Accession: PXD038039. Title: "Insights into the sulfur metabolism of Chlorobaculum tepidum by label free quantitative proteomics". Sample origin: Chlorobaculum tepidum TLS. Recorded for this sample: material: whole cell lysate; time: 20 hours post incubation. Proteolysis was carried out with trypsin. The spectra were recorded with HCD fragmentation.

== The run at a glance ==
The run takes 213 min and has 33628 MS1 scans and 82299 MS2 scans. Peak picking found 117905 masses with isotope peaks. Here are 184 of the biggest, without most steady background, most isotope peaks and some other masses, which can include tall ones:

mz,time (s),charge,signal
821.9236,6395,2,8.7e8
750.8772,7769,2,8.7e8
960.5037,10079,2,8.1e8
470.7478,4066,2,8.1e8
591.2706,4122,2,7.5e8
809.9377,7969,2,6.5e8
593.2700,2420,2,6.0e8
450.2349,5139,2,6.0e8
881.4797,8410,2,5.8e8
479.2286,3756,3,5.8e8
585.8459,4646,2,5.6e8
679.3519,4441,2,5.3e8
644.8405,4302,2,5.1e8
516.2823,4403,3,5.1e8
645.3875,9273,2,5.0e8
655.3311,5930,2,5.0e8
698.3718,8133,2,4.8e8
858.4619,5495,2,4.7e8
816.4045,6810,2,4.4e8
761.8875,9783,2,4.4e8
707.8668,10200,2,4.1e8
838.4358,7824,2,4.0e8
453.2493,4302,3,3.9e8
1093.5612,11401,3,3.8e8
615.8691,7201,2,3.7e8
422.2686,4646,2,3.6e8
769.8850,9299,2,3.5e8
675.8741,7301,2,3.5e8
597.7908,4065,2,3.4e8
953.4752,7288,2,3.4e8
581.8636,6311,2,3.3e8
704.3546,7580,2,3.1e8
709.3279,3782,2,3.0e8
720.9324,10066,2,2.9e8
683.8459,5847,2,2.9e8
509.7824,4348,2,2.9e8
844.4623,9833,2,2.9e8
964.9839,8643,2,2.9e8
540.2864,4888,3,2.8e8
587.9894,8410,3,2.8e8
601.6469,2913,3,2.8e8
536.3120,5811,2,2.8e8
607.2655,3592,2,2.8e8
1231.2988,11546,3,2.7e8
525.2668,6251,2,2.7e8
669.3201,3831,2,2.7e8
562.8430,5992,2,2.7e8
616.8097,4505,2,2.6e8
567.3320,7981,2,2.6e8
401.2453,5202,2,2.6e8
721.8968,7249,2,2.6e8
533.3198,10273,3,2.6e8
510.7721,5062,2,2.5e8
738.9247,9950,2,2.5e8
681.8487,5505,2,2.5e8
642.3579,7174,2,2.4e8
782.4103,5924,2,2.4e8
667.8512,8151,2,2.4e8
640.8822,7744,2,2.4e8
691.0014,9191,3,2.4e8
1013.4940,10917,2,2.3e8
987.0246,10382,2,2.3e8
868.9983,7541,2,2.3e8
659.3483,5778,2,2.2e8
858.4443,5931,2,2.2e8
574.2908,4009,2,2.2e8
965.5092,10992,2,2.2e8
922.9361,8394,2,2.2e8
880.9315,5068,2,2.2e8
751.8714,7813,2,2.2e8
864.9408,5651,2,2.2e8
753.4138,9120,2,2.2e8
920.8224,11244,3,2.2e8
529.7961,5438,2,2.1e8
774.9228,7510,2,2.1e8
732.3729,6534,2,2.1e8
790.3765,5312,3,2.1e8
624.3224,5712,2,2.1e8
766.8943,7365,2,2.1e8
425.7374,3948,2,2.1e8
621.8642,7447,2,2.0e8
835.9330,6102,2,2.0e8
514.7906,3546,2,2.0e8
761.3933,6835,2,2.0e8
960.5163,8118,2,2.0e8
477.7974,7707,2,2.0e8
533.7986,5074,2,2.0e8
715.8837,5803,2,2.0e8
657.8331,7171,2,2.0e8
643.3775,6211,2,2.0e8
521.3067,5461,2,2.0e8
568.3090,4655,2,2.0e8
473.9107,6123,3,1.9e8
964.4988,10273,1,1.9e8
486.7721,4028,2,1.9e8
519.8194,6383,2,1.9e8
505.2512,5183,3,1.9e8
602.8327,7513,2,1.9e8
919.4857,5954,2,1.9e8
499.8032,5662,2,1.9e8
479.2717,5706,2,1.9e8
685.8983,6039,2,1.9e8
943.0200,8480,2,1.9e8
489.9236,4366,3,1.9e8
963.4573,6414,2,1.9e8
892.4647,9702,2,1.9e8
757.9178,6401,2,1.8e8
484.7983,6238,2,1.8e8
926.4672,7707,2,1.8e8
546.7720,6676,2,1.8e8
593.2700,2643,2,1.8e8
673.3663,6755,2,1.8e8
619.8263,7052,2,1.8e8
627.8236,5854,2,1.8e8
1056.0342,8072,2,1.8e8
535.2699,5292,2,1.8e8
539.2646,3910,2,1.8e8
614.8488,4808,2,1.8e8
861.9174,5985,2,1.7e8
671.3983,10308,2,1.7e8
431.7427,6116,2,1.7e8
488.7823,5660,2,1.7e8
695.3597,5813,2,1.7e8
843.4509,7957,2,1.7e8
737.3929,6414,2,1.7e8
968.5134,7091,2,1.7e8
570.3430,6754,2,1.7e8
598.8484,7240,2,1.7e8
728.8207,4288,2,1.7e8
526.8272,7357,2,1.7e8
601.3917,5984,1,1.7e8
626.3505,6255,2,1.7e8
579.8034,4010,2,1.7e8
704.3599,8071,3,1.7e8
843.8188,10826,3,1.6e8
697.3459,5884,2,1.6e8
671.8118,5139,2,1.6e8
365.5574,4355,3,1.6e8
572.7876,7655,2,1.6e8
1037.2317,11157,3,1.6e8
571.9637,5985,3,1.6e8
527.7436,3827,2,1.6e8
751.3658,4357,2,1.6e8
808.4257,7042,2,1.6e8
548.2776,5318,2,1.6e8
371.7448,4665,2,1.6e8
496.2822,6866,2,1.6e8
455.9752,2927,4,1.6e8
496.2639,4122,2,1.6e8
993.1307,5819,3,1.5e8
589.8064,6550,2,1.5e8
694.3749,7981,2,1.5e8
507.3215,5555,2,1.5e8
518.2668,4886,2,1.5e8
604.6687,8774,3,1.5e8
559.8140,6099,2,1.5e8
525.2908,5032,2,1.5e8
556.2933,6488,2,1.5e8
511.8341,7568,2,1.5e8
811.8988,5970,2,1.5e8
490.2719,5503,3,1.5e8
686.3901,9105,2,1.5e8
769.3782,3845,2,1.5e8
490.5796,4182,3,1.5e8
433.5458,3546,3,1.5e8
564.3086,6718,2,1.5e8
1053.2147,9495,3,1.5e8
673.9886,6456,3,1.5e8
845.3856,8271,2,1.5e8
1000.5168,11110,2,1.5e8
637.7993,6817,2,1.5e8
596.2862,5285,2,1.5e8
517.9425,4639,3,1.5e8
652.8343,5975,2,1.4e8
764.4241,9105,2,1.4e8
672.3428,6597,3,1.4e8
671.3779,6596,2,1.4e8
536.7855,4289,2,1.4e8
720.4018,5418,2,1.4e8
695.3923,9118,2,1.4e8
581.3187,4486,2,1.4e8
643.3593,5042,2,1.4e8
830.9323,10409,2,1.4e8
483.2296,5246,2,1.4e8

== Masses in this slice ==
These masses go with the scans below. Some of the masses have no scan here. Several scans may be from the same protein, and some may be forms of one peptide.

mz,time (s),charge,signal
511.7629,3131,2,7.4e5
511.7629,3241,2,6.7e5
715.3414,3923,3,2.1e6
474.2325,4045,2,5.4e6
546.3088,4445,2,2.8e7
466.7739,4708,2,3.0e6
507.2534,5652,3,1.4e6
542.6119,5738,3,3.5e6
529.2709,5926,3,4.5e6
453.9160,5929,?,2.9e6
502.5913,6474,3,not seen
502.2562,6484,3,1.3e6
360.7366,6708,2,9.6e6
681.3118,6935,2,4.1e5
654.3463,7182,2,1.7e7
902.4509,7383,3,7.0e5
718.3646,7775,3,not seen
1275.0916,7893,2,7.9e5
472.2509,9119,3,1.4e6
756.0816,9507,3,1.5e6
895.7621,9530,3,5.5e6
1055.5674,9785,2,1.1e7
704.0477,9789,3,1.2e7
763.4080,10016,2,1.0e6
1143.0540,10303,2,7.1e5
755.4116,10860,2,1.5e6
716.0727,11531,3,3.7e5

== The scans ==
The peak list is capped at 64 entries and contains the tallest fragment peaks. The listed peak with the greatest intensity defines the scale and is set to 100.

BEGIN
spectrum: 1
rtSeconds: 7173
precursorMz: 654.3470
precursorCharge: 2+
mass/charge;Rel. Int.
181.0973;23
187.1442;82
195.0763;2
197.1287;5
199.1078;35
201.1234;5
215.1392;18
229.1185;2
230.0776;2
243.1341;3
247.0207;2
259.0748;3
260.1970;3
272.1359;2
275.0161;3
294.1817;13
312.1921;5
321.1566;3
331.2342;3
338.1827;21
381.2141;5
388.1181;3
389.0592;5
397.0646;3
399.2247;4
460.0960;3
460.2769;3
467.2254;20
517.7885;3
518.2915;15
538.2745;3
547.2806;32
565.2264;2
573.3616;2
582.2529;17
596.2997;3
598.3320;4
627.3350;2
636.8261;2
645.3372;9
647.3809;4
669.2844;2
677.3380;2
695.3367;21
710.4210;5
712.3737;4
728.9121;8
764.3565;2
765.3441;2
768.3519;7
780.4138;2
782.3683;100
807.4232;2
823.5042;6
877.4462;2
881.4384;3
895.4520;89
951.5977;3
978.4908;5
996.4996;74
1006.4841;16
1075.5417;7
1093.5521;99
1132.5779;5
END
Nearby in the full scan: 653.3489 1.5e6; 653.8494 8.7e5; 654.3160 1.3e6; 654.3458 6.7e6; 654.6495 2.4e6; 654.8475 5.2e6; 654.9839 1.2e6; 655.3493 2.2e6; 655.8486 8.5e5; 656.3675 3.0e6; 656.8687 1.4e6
Proposed sequence: TLPTISLDEYR
Assignment confidence: 0.99
Lower-ranked matches: none
Marked peaks:
internal PT-H2O 181.0973
a2 187.1442
b2-H2O 197.1287
internal PT 199.1078
internal IS 201.1234
b2 215.1392
internal LD 229.1185
b3-H2O 294.1817
b3 312.1921
y2-NH3 321.1566
y2 338.1827
internal PTIS 399.2247
y3 467.2254
y9-H2O++ 538.2745
y9++ 547.2806
y4-NH3 565.2264
y4 582.2529
internal PTISLD 627.3350
precursor-H2O++ 645.3372
y5 695.3367
y6-H2O 764.3565
y6-NH3 765.3441
y6 782.3683
y7-H2O 877.4462
y7 895.4520
y8-H2O 978.4908
y8 996.4996
y9-H2O 1075.5417
y9 1093.5521

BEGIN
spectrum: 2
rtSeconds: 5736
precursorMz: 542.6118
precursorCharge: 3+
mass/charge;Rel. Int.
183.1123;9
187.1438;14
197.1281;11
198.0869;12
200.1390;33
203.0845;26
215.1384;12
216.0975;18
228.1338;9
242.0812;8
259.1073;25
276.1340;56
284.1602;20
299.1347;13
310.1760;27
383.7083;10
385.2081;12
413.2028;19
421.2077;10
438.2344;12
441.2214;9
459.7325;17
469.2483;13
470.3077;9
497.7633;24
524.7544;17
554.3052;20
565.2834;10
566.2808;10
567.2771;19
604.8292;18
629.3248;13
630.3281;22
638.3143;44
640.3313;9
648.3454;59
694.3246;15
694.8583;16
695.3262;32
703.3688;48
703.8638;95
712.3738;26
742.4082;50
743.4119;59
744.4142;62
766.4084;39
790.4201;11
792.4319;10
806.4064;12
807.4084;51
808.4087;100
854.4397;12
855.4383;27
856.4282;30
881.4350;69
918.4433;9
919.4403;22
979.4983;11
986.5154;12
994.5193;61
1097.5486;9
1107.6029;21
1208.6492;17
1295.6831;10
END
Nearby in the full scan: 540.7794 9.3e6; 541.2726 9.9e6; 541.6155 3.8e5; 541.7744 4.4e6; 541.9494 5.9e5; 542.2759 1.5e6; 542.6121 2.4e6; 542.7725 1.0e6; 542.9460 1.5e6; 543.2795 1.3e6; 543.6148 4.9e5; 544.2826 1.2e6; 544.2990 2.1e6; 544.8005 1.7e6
Proposed sequence: AMQSTLLDKAEQYK
Assignment confidence: 0.99
Lower-ranked matches: none
Marked peaks:
internal TL-CO 187.1438
internal TL-H2O 197.1281
internal QS-H2O 198.0869
internal KA 200.1390
b2 203.0845
internal TL 215.1384
internal QS 216.0975
y2 310.1760
y6++ 383.7083
y3-NH3 421.2077
y3 438.2344
y7++ 441.2214
y8++ 497.7633
y9++ 554.3052
y4 567.2771
y10++ 604.8292
y5 638.3143
y11++ 648.3454
y12-H2O++ 703.3688
y12-NH3++ 703.8638
y12++ 712.3738
y6 766.4084
y7 881.4350
y8 994.5193
y9 1107.6029
y10 1208.6492
y11 1295.6831

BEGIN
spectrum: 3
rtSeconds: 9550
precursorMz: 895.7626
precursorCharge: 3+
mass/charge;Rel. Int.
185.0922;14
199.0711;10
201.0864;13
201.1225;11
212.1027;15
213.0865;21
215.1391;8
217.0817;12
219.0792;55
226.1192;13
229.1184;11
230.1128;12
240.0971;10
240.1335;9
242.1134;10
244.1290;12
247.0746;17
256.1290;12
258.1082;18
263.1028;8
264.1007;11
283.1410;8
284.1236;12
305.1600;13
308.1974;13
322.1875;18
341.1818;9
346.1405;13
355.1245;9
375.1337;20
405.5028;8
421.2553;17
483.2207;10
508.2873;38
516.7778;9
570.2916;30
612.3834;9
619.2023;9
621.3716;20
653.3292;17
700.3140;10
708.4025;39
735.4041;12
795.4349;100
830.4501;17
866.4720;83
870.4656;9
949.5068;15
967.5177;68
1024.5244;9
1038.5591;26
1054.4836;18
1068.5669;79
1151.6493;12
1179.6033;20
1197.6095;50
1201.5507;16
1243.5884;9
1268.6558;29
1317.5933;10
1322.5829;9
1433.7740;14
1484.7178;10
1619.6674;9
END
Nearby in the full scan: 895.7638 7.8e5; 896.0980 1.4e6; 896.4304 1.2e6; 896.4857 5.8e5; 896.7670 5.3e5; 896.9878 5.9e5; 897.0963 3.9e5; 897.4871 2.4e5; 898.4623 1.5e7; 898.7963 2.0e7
Proposed sequence: DMQEDKPPLFDTAETTASSLSVFR
Assignment confidence: 0.99
Lower-ranked matches: none
Marked peaks:
internal DT-H2O 199.0711
internal AE 201.0864
internal SL 201.1225
internal DT 217.0817
a2 219.0792
internal QE-CO 230.1128
internal QE-H2O 240.0971
internal DK 244.1290
b2 247.0746
internal QE 258.1082
internal FD 263.1028
y2-NH3 305.1600
internal PPL 308.1974
y2 322.1875
internal DKP 341.1818
b3 375.1337
y3 421.2553
y4 508.2873
internal PPLFD 570.2916
b5 619.2023
y5 621.3716
b12-H2O++ 700.3140
y6 708.4025
y7 795.4349
y8 866.4720
y9-H2O 949.5068
y9 967.5177
b9 1054.4836
y10 1068.5669
y11-H2O 1179.6033
y11 1197.6095
b10 1201.5507
y12 1268.6558
y14 1484.7178

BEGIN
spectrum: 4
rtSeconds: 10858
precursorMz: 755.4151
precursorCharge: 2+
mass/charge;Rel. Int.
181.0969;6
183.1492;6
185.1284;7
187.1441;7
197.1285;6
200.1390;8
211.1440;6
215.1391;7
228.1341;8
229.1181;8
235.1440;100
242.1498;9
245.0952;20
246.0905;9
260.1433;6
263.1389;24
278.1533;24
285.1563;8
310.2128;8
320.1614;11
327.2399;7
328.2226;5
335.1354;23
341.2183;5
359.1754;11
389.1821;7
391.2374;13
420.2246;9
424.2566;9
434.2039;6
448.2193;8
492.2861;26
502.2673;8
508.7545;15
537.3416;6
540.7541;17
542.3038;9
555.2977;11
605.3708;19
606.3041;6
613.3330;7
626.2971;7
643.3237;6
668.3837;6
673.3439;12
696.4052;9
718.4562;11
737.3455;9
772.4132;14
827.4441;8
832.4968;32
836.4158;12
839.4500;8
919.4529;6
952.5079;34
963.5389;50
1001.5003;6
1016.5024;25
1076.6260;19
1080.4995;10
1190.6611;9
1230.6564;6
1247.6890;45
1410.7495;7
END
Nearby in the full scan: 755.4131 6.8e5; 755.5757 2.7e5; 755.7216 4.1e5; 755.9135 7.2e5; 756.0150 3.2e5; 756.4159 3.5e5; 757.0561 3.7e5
Proposed sequence: VYGNLMNLLTIMK
Assignment confidence: 0.99
Lower-ranked matches: none
Marked peaks:
internal LT-CO 187.1441
internal LT-H2O 197.1285
internal NL-CO 200.1390
internal LT 215.1391
internal NL 228.1341
a2 235.1440
internal MN 246.0905
y2-H2O 260.1433
b2 263.1389
y2 278.1533
internal GNL 285.1563
internal LLT-H2O 310.2128
b3 320.1614
internal LLT 328.2226
internal YGN 335.1354
internal NLL 341.2183
internal NLM 359.1754
y3 391.2374
b4 434.2039
internal YGNL 448.2193
y4 492.2861
y5 605.3708
y6 718.4562
y7 832.4968
y8 963.5389
y9 1076.6260
y10 1190.6611
y11-NH3 1230.6564
y11 1247.6890
y12 1410.7495
Further peaks fit a co-eluting peptide: LAGLLNNMVASVPM[+15.9949]VMNAVM[+15.9949]R/3 at m/z 755.05, with b2 185.1284, b3 242.1498, y5 606.3041, b7 696.4052, y6 737.3455, b8 827.4441, y7 836.4158, y9 1080.4995

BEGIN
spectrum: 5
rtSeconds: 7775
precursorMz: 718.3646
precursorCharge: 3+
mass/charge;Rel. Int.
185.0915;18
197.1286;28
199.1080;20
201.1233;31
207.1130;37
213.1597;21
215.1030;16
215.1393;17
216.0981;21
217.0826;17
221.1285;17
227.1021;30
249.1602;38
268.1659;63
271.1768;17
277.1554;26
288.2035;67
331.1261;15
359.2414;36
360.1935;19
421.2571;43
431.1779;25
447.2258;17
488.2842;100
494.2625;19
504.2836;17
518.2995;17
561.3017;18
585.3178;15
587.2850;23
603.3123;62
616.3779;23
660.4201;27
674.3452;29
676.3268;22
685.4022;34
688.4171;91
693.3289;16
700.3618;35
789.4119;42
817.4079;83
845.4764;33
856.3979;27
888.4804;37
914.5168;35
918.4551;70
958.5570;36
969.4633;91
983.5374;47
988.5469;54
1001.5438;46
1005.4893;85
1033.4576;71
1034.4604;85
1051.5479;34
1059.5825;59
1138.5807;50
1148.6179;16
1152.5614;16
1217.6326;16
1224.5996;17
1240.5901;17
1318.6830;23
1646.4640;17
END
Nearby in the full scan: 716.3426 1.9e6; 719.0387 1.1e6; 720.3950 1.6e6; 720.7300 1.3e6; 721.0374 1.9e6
Proposed sequence: VALHPGLPESFSTVDDAELR
Assignment confidence: 0.99
Lower-ranked matches: none
Marked peaks:
internal PGL 268.1659
y2-NH3 271.1768
y2 288.2035
b4 421.2571
internal TVDD 431.1779
y4 488.2842
internal PGLPE 494.2625
y5 603.3123
a7 660.4201
b7 688.4171
y7 817.4079
b9 914.5168
y8 918.4551
b10-H2O 983.5374
b10 1001.5438
y9 1005.4893
b11 1148.6179
y10 1152.5614
b12-H2O 1217.6326
b13-H2O 1318.6830

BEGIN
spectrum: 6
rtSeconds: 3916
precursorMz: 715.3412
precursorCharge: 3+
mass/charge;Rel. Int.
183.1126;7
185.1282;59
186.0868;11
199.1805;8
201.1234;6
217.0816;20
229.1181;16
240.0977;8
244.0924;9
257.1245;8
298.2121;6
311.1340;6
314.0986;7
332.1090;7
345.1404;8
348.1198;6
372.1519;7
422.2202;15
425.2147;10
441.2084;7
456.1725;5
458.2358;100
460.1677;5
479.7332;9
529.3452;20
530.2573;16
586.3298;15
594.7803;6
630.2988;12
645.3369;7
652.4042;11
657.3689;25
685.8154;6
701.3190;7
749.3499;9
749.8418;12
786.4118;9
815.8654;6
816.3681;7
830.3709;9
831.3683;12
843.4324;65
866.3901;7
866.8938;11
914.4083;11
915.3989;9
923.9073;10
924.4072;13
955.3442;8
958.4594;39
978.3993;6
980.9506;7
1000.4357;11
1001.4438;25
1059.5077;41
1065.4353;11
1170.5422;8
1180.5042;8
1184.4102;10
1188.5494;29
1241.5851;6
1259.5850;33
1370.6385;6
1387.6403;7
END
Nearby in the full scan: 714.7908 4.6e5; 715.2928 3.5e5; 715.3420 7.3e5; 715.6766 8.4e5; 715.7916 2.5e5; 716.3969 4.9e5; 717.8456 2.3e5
Proposed sequence: ALLDTDQQAETNGEAKPARD as its M+1 isotope
Assignment confidence: 0.90
Lower-ranked matches: none
Marked peaks:
b2 185.1282
b3 298.2121
internal DTD-H2O 314.0986
internal DTD 332.1090
internal TDQ 345.1404
internal DQQ 372.1519
y8++ 422.2202
y4-NH3 441.2084
y4 458.2358
internal DTDQ 460.1677
y5 586.3298
y6 657.3689
y14-NH3++ 749.3499
y7 786.4118
y8 843.4324
y17-H2O++ 914.4083
y11-NH3 1170.5422
y12-NH3 1241.5851

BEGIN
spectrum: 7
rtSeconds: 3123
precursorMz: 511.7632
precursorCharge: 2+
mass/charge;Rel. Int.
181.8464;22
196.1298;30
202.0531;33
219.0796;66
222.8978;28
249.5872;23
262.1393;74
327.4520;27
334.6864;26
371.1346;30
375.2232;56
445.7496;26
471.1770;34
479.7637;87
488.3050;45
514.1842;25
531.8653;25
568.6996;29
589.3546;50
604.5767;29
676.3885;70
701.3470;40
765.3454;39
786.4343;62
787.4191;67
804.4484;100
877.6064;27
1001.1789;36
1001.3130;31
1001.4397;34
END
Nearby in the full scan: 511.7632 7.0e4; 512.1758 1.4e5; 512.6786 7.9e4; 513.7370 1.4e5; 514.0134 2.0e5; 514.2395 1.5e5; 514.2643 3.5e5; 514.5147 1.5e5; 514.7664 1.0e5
Proposed sequence: AM[+15.9949]QSTLLDK
Assignment confidence: 0.99
Lower-ranked matches: none
Marked peaks:
b2 219.0796
y2 262.1393
y3 375.2232
precursor-CH4SO++ 479.7637
y4 488.3050
y5 589.3546
y6 676.3885
y7-H2O 786.4343
y7-NH3 787.4191
y7 804.4484

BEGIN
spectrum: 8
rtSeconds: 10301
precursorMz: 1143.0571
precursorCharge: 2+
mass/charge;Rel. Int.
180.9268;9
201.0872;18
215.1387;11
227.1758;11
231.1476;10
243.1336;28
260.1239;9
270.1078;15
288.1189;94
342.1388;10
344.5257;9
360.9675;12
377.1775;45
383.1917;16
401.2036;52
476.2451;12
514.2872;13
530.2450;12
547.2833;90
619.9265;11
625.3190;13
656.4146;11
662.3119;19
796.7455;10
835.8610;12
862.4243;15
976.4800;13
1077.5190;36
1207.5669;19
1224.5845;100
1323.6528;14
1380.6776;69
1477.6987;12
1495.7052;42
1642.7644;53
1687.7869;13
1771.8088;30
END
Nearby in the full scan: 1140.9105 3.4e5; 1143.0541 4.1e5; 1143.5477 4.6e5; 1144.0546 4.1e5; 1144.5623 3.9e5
Proposed sequence: SAELLEFDGVFTNSIDAVSDR
Assignment confidence: 0.90
Lower-ranked matches: none
Marked peaks:
internal AE 201.0872
internal EL-CO 215.1387
internal LL 227.1758
internal EL 243.1336
a3 260.1239
b3-H2O 270.1078
b3 288.1189
y3 377.1775
b4-H2O 383.1917
b4 401.2036
y4 476.2451
b5 514.2872
y5 547.2833
b6-H2O 625.3190
y6 662.3119
y8 862.4243
y9 976.4800
y10 1077.5190
y11-NH3 1207.5669
y11 1224.5845
y12 1323.6528
y13 1380.6776
y14-H2O 1477.6987
y14 1495.7052
y15 1642.7644
y16 1771.8088

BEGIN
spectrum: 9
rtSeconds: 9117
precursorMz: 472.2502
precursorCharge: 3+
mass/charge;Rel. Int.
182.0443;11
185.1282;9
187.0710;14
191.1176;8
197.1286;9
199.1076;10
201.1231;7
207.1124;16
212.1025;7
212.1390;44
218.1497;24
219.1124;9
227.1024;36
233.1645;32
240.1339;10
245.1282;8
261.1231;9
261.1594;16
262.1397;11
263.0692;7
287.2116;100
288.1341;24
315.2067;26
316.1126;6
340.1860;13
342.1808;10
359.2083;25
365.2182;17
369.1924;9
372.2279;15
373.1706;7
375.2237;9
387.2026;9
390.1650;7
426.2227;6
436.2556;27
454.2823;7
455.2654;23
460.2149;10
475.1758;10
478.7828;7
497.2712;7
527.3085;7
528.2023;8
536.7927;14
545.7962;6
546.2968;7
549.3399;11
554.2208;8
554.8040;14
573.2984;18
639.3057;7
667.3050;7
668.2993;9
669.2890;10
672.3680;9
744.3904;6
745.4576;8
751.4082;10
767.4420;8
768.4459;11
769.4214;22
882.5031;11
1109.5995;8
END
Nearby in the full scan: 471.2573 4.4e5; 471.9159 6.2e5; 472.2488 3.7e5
Proposed sequence: DM[+15.9949]VPHFLALIDK
Assignment confidence: 0.90
Lower-ranked matches: none
Marked peaks:
y2 262.1397
b2 263.0692
y3 375.2237
y8++ 478.7828
y9++ 527.3085

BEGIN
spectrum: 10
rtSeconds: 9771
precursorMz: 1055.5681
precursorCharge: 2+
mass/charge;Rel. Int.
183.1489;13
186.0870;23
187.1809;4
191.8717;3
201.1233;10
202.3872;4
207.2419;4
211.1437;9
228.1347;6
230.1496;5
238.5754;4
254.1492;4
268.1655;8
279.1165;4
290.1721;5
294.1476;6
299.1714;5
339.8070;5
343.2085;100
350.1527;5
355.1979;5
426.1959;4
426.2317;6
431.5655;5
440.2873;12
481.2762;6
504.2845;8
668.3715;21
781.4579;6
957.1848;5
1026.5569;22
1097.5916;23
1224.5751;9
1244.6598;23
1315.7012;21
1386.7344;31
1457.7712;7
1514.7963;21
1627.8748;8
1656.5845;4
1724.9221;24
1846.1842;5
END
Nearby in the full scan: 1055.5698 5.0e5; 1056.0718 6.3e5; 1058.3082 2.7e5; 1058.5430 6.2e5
Proposed sequence: ANISPLGAAAFAGSTLPLDPAR
Assignment confidence: 0.99
Lower-ranked matches: none
Marked peaks:
internal PL-CO 183.1489
b2 186.0870
internal IS 201.1233
internal PL 211.1437
internal NI 228.1347
internal PLG 268.1655
b3 299.1714
y3 343.2085
internal SPLG 355.1979
internal PLGAAA 481.2762
y6 668.3715
y7 781.4579
y10 1026.5569
y11 1097.5916
y12 1244.6598
y13 1315.7012
y14 1386.7344
y15 1457.7712
y16 1514.7963
y17 1627.8748
y18 1724.9221

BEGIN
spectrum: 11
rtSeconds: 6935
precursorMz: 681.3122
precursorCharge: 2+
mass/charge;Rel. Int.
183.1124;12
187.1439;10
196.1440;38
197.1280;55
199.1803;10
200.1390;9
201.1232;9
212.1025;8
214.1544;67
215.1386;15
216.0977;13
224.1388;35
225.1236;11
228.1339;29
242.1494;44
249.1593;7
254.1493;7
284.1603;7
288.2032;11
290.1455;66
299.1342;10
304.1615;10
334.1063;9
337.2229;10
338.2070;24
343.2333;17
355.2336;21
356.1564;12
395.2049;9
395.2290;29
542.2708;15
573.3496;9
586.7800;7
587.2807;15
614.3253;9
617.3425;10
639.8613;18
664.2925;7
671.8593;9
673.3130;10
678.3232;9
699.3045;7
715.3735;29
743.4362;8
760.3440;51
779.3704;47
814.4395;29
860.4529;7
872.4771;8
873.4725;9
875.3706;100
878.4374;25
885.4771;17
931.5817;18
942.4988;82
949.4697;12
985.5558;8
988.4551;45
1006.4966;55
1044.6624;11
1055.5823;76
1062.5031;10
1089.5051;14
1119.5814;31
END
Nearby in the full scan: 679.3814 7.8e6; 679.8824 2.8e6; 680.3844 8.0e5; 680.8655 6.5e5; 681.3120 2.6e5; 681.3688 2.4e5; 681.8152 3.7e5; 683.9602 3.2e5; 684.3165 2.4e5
Proposed sequence: ASNTLDSMFGYR
Assignment confidence: 0.99
Lower-ranked matches: none
Marked peaks:
b4-H2O 356.1564
y3 395.2049
y4 542.2708
y5 673.3130
y6 760.3440
y7 875.3706
y8 988.4551
y9 1089.5051
Further peaks fit a co-eluting peptide: QLIGAVTNM[+15.9949]IER/2 at m/z 680.87, with b2 242.1494, y2 304.1615, b3 355.2336, y5 678.3232, y6 779.3704, y7 878.4374, y9 1006.4966, y10 1119.5814

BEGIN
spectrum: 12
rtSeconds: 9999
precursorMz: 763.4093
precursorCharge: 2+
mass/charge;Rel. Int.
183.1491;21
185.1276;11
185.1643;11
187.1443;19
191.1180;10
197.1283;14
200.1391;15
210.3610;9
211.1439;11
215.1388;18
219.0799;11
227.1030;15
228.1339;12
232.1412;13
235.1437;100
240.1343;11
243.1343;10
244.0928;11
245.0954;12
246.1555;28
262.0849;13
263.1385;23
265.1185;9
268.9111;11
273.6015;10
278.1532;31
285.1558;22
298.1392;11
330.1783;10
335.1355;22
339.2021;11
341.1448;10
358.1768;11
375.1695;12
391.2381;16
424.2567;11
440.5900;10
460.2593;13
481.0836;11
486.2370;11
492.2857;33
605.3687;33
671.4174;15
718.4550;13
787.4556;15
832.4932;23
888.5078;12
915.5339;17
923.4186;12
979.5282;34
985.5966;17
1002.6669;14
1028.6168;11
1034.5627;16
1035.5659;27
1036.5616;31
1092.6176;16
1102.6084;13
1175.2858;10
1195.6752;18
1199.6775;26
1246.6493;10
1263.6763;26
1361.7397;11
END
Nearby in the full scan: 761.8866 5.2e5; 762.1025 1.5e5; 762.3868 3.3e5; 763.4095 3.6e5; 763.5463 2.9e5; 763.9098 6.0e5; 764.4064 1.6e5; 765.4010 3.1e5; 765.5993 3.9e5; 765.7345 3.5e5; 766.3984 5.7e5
Relative to scan 4, the neutral mass is about 15.99 Da heavier. The peaks in common include scan 4's b2, y2, y3, y4, y5, y6 and y7. Moved by the same mass: that scan's y8 to 979.5282, y9 to 1092.6176, y11 to 1263.6763.
Proposed sequence: VYGNLM[+15.9949]NLLTIMK
Assignment confidence: 0.99
Lower-ranked matches: none
Marked peaks:
a2 235.1437
b2 263.1385
y2 278.1532
internal GNL 285.1558
internal YGN 335.1355
internal NLM[+15.9949] 375.1695
y3 391.2381
y4 492.2857
y5 605.3687
y6 718.4550
y7 832.4932
y8-CH4SO 915.5339
y8 979.5282
y9-CH4SO 1028.6168
y9 1092.6176
y11-CH4SO 1199.6775
y11-NH3 1246.6493
y11 1263.6763

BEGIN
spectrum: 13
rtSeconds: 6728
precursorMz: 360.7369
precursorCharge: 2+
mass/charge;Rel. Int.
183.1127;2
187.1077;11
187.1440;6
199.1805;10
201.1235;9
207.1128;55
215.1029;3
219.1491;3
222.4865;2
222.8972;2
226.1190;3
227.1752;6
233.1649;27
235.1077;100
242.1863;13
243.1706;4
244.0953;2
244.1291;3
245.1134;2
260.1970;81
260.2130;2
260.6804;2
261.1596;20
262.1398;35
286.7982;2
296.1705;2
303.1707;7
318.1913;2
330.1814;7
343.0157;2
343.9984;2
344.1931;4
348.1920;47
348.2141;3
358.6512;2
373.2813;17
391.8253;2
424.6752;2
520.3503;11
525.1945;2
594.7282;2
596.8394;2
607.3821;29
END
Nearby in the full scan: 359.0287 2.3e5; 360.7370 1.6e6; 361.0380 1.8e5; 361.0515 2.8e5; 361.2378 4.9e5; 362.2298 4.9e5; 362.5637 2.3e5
Proposed sequence: no reliable match

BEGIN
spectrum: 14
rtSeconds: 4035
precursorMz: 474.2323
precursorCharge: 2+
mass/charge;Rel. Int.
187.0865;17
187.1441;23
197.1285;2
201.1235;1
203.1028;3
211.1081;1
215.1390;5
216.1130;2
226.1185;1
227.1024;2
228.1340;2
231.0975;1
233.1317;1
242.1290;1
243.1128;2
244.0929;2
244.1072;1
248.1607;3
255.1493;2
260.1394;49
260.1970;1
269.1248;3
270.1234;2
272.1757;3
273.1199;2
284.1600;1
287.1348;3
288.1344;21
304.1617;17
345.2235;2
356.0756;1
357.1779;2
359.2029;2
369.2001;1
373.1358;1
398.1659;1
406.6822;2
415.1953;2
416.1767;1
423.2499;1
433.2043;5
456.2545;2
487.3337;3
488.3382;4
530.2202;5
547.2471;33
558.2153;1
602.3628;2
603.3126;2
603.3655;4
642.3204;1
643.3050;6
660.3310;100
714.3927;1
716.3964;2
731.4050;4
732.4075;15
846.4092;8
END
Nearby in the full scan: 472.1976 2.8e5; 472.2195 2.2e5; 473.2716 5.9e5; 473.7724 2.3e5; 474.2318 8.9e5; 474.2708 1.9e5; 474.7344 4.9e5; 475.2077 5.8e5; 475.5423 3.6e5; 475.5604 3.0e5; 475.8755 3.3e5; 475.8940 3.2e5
Proposed sequence: TWLNEER
Assignment confidence: 0.99
Lower-ranked matches: none
Marked peaks:
internal LN 228.1340
internal NE 244.0929
a2 260.1394
b2-H2O 270.1234
y2-NH3 287.1348
b2 288.1344
y2 304.1617
internal LNE 357.1779
internal NEE 373.1358
y3-H2O 415.1953
y3-NH3 416.1767
y3 433.2043
y4-NH3 530.2202
y4 547.2471
y5-H2O 642.3204
y5-NH3 643.3050
y5 660.3310
y6 846.4092

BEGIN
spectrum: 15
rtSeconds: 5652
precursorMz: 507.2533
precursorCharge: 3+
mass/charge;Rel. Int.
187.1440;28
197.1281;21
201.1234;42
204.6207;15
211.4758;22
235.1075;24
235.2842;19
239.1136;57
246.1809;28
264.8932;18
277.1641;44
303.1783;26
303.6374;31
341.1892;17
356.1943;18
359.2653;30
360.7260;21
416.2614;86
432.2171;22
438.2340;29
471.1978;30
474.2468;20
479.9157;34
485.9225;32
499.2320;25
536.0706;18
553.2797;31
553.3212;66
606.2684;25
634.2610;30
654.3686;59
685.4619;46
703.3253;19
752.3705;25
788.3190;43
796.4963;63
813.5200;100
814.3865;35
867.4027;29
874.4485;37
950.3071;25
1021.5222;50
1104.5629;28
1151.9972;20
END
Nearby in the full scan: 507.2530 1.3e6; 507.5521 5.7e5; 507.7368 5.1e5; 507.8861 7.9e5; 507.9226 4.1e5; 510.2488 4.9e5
Proposed sequence: HTIM[+15.9949]FGYTHLQR
Assignment confidence: 0.99
Lower-ranked matches: none
Marked peaks:
b2 239.1136
y4++ 277.1641
y2 303.1783
y3 416.2614
precursor-CH4SO+++ 485.9225
b4 499.2320
y4 553.3212
y5 654.3686
b6 703.3253
y7 874.4485
y8 1021.5222
y9-CH4SO 1104.5629

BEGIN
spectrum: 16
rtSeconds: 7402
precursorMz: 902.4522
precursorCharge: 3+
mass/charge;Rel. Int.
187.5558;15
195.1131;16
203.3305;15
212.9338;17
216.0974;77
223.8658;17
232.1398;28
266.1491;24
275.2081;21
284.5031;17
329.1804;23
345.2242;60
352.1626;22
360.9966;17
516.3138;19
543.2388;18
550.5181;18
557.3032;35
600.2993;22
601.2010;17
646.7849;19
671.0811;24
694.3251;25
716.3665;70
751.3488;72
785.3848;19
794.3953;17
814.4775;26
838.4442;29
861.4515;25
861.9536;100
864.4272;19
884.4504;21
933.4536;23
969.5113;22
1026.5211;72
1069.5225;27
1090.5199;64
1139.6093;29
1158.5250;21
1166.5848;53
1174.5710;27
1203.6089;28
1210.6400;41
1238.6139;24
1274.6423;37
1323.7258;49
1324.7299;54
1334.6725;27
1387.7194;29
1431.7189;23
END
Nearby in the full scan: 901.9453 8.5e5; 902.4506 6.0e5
Proposed sequence: VFSSPPGAYANGVALALDASAWNDRR
Assignment confidence: 0.60
Lower-ranked matches: none
Marked peaks:
y9 1090.5199
y10 1203.6089
y11 1274.6423
y12 1387.7194
b15 1431.7189

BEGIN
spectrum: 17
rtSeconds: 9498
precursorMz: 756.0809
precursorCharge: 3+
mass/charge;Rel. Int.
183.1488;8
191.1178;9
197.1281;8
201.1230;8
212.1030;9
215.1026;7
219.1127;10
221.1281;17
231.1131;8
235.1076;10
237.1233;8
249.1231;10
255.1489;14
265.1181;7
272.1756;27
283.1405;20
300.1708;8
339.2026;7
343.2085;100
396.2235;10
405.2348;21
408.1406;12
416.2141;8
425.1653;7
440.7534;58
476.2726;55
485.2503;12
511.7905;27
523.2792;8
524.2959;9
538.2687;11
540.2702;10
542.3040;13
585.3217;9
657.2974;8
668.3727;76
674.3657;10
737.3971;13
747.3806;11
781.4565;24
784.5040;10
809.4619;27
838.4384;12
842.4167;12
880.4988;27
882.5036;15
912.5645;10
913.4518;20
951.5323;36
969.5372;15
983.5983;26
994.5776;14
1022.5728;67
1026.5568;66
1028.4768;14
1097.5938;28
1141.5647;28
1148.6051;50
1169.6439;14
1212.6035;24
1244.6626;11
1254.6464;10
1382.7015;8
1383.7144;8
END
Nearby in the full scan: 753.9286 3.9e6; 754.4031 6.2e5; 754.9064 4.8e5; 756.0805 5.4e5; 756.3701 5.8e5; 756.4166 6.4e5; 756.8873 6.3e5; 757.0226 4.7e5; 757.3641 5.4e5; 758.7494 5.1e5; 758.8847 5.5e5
Compared with scan 10, the neutral mass is about 156.10 Da heavier. The peaks in common include scan 10's y3, y6, y7, y10, y11 and y12.
Proposed sequence: RANISPLGAAAFAGSTLPLDPAR
Assignment confidence: 0.99
Lower-ranked matches: none
Marked peaks:
internal AF-CO 191.1178
internal IS 201.1230
internal AF 219.1127
internal PLGA 339.2026
y3 343.2085
b8++ 405.2348
b9++ 440.7534
b10++ 476.2726
b11++ 511.7905
b5-H2O 524.2959
b5 542.3040
b12++ 585.3217
y6 668.3727
y7 781.4565
b8 809.4619
b9 880.4988
y8 882.5036
b10 951.5323
y9 969.5372
a11 994.5776
b11 1022.5728
y10 1026.5568
y11 1097.5938
b12 1169.6439
y12 1244.6626
Further peaks fit a co-eluting peptide: FTYEDVQQILDAGKGDYFR/3 at m/z 755.70, with b2 249.1231, y3 485.2503, y5 657.2974, y7 842.4167, y8 913.4518, y9 1028.4768, y10 1141.5647, y11 1254.6464, y12 1382.7015

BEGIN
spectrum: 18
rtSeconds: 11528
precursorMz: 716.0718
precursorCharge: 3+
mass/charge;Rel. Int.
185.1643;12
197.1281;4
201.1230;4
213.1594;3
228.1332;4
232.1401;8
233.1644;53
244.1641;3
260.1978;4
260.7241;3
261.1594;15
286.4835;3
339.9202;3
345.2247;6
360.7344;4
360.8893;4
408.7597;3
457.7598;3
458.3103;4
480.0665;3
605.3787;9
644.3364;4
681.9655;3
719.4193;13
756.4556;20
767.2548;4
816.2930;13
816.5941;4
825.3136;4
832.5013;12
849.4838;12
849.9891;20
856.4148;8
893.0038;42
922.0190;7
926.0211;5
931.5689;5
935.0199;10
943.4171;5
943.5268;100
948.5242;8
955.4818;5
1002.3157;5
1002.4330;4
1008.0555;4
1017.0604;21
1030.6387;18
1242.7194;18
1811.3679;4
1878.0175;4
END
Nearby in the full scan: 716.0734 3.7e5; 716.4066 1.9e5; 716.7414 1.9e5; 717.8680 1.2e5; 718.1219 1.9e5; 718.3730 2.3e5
Proposed sequence: LFTSGELRPDVVLNFLLGR
Assignment confidence: 0.99
Lower-ranked matches: none
Marked peaks:
internal VL-CO 185.1643
internal VL 213.1594
internal LN 228.1332
y2 232.1401
a2 233.1644
b2 261.1594
y3 345.2247
y4 458.3103
y5 605.3787
y6 719.4193
y13++ 756.4556
y7 832.5013
y15++ 849.4838
y15++ M+1 849.9891
y16++ 893.0038
y8 931.5689
y17-NH3++ 935.0199
y17++ 943.5268
y18-H2O++ 1008.0555
y18++ 1017.0604
y9 1030.6387
y11 1242.7194

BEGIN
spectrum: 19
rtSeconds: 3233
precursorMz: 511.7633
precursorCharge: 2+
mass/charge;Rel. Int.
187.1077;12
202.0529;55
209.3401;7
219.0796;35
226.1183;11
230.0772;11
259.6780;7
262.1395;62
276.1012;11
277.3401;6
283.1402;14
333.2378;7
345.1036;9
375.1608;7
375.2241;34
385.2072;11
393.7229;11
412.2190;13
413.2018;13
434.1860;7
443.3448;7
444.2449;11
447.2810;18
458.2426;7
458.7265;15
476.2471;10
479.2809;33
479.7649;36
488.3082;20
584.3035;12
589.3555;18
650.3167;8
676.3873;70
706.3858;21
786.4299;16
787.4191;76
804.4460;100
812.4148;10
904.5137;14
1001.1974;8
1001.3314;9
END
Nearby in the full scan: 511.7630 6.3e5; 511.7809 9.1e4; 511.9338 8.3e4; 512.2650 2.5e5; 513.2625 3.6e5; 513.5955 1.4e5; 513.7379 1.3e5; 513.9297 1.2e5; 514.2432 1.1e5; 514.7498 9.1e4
The same precursor as scan 7, but 2 min later. The peaks in common include scan 7's b2, y2, y3, y4, y5, y6 and y7.
Proposed sequence: AM[+15.9949]QSTLLDK
Assignment confidence: 0.99
Lower-ranked matches: none
Marked peaks:
b2 219.0796
y2 262.1395
internal M[+15.9949]Q 276.1012
b3-CH4SO 283.1402
y3 375.2241
y7-H2O++ 393.7229
y8-CH4SO++ 444.2449
y8++ 476.2471
precursor-CH4SO++ 479.7649
y4 488.3082
b6-CH4SO 584.3035
y5 589.3555
y6 676.3873
y7-H2O 786.4299
y7-NH3 787.4191
y7 804.4460
b8-CH4SO 812.4148

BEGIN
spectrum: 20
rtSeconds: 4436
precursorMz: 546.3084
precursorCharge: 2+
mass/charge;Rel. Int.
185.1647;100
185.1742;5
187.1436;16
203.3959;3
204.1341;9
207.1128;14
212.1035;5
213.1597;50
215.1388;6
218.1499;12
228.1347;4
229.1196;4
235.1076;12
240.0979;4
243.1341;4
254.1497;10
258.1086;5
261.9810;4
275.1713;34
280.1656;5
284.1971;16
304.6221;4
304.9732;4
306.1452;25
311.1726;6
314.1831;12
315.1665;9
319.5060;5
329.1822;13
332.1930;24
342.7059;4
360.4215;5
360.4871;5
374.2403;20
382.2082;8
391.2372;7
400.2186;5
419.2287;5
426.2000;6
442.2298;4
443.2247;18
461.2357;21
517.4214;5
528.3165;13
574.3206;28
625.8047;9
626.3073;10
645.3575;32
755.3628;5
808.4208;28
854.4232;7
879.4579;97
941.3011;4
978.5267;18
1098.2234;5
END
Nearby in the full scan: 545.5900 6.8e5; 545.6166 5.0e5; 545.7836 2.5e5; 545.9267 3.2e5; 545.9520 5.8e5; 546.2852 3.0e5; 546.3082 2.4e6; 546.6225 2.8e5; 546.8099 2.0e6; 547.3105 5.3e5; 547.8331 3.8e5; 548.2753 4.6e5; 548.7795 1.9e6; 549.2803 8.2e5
Proposed sequence: IVAYAIEQGK
Assignment confidence: 0.99
Lower-ranked matches: none
Marked peaks:
a2 185.1647
y2 204.1341
internal AY-CO 207.1128
b2 213.1597
internal IE-CO 215.1388
internal AY 235.1076
internal EQ-H2O 240.0979
internal IE 243.1341
internal EQ 258.1086
b3 284.1971
internal AYA 306.1452
y3-H2O 314.1831
y3-NH3 315.1665
y3 332.1930
internal AYAI 419.2287
internal AIEQ 442.2298
y4-H2O 443.2247
y4 461.2357
y5 574.3206
y6 645.3575
y7 808.4208
y8 879.4579
y9 978.5267

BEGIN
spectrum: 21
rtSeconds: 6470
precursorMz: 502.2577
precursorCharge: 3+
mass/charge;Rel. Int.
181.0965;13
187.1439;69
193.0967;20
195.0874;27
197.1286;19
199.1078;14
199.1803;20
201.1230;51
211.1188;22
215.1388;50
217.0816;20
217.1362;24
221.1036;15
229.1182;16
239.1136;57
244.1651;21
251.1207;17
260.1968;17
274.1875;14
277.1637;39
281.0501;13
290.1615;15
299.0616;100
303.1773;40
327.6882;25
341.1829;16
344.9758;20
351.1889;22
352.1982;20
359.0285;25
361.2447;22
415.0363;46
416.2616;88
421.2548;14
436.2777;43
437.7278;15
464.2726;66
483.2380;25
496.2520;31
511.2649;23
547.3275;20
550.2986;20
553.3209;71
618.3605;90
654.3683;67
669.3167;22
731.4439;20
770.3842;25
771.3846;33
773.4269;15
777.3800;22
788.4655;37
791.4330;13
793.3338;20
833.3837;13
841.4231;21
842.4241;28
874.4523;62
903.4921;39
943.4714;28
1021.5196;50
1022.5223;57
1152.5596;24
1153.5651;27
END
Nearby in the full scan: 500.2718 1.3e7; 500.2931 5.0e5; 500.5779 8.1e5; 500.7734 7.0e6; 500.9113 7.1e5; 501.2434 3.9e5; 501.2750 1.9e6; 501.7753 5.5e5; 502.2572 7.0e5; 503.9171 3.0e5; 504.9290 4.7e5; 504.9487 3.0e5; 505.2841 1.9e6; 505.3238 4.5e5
Proposed sequence: HTIMFGYTHLQR as its M+1 isotope
Assignment confidence: 0.99
Lower-ranked matches: none
Marked peaks:
a2 211.1188
b2-H2O 221.1036
b2 239.1136
y4++ 277.1637
y2 303.1773
y5++ 327.6882
b3 352.1982
y3 416.2616
y7++ 437.7278
b4 483.2380
y8++ 511.2649
y4 553.3209
y5 654.3683
b6-H2O 669.3167
y7 874.4523
y8 1021.5196
y8 M+1 1022.5223
y9 1152.5596
y9 M+1 1153.5651

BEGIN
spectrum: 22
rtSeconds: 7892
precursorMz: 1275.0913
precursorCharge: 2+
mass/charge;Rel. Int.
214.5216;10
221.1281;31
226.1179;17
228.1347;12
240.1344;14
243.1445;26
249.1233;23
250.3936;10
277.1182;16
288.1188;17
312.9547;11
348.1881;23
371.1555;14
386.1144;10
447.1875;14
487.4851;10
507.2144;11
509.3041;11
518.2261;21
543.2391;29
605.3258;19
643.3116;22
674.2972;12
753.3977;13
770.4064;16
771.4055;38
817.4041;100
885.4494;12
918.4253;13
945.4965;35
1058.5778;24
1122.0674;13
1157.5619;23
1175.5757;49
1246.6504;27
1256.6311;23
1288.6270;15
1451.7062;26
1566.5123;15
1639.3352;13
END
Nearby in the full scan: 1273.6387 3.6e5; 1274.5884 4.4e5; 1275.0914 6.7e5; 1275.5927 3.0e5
Proposed sequence: TFSEAFDEGIYDDLKPDASVNSK as its M+1 isotope
Assignment confidence: 0.90
Lower-ranked matches: none
Marked peaks:
a2 221.1281
b2 249.1233
internal SEA 288.1188
y3 348.1881
internal PDAS 371.1555
b4-H2O 447.1875
b5-H2O 518.2261
y6 605.3258
y8 817.4041
y9 945.4965
y10 1058.5778
y12 1288.6270
y13 1451.7062

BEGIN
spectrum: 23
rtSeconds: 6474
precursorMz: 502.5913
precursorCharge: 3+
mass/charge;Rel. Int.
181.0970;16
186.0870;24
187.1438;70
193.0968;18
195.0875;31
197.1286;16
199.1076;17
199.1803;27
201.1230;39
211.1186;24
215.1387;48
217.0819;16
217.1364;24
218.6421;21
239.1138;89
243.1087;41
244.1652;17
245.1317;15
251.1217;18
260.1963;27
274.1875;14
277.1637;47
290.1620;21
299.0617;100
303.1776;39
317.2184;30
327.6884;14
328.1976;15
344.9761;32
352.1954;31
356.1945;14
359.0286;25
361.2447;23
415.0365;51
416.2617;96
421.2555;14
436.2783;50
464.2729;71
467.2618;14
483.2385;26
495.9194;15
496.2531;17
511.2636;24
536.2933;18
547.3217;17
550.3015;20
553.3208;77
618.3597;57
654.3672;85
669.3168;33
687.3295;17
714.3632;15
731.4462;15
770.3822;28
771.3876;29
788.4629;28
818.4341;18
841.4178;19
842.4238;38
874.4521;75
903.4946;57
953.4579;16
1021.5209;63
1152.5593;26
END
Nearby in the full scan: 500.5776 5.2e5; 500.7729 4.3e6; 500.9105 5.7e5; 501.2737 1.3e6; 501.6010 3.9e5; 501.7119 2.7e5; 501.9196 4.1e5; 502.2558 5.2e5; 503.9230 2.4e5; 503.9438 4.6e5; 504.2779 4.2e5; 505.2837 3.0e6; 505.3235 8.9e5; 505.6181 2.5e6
Proposed sequence: HTIMFGYTHLQR as its M+2 isotope
Assignment confidence: 0.99
Lower-ranked matches: none
Marked peaks:
a2 211.1186
b2 239.1138
y4++ 277.1637
y2 303.1776
y5++ 327.6884
b3 352.1954
y3 416.2617
b4 483.2385
precursor-H2O+++ 495.9194
precursor-H2O+++ M+1 496.2531
y8++ 511.2636
y4-NH3 536.2933
y4 553.3208
y5 654.3672
b6-H2O 669.3168
b6 687.3295
y7 874.4521
y8 1021.5209
y9 1152.5593

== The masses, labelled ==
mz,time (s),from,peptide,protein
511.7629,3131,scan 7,AM[+15.9949]QSTLLDK,argH
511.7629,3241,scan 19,AM[+15.9949]QSTLLDK,argH
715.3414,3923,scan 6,ALLDTDQQAETNGEAKPARD as its M+1 isotope,pnp
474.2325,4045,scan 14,TWLNEER,argH
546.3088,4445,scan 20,IVAYAIEQGK,argH
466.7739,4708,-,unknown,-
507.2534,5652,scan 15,HTIM[+15.9949]FGYTHLQR,argH
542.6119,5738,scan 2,AMQSTLLDKAEQYK,argH
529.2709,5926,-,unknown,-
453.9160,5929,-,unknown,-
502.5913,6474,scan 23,HTIMFGYTHLQR as its M+2 isotope,argH
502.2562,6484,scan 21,HTIMFGYTHLQR as its M+1 isotope,argH
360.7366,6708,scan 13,unknown,-
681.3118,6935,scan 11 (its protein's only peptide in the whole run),ASNTLDSMFGYR,cobD (rests on one peptide)
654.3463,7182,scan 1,TLPTISLDEYR,argH
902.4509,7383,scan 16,VFSSPPGAYANGVALALDASAWNDRR (uncertain),"CobN protein, putative (Q8KFA5), if the peptide is right"
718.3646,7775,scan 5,VALHPGLPESFSTVDDAELR,"CobN protein, putative (Q8KFA5)"
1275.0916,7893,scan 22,TFSEAFDEGIYDDLKPDASVNSK as its M+1 isotope,argH
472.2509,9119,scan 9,DM[+15.9949]VPHFLALIDK,"CobN protein, putative (Q8KFA5)"
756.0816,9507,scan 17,RANISPLGAAAFAGSTLPLDPAR,argH
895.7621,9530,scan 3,DMQEDKPPLFDTAETTASSLSVFR,argH
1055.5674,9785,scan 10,ANISPLGAAAFAGSTLPLDPAR,argH
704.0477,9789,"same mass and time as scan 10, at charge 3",ANISPLGAAAFAGSTLPLDPAR,argH
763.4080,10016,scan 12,VYGNLM[+15.9949]NLLTIMK,argH
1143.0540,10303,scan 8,SAELLEFDGVFTNSIDAVSDR,argH
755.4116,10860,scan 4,VYGNLMNLLTIMK,argH
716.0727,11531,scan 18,LFTSGELRPDVVLNFLLGR,"CobN protein, putative (Q8KFA5)"

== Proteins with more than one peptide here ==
- Scans 1, 2, 3, 4, 7, 8, 10, 12, 14, 15, 17, 19, 20, 21, 22 and 23: 12 peptides of Argininosuccinate lyase (argH, Q8KDJ5). These scans cover residues 141-166, 196-239, 306-318, 327-350, 356-362 and 398-441 of its 463 residues.
- Scans 5, 9 and 18: 3 peptides of CobN protein, putative (CT0422, Q8KFA5). These scans cover residues 7-26, 148-166 and 842-853 of its 1179 residues. Scan 16 may belong here too.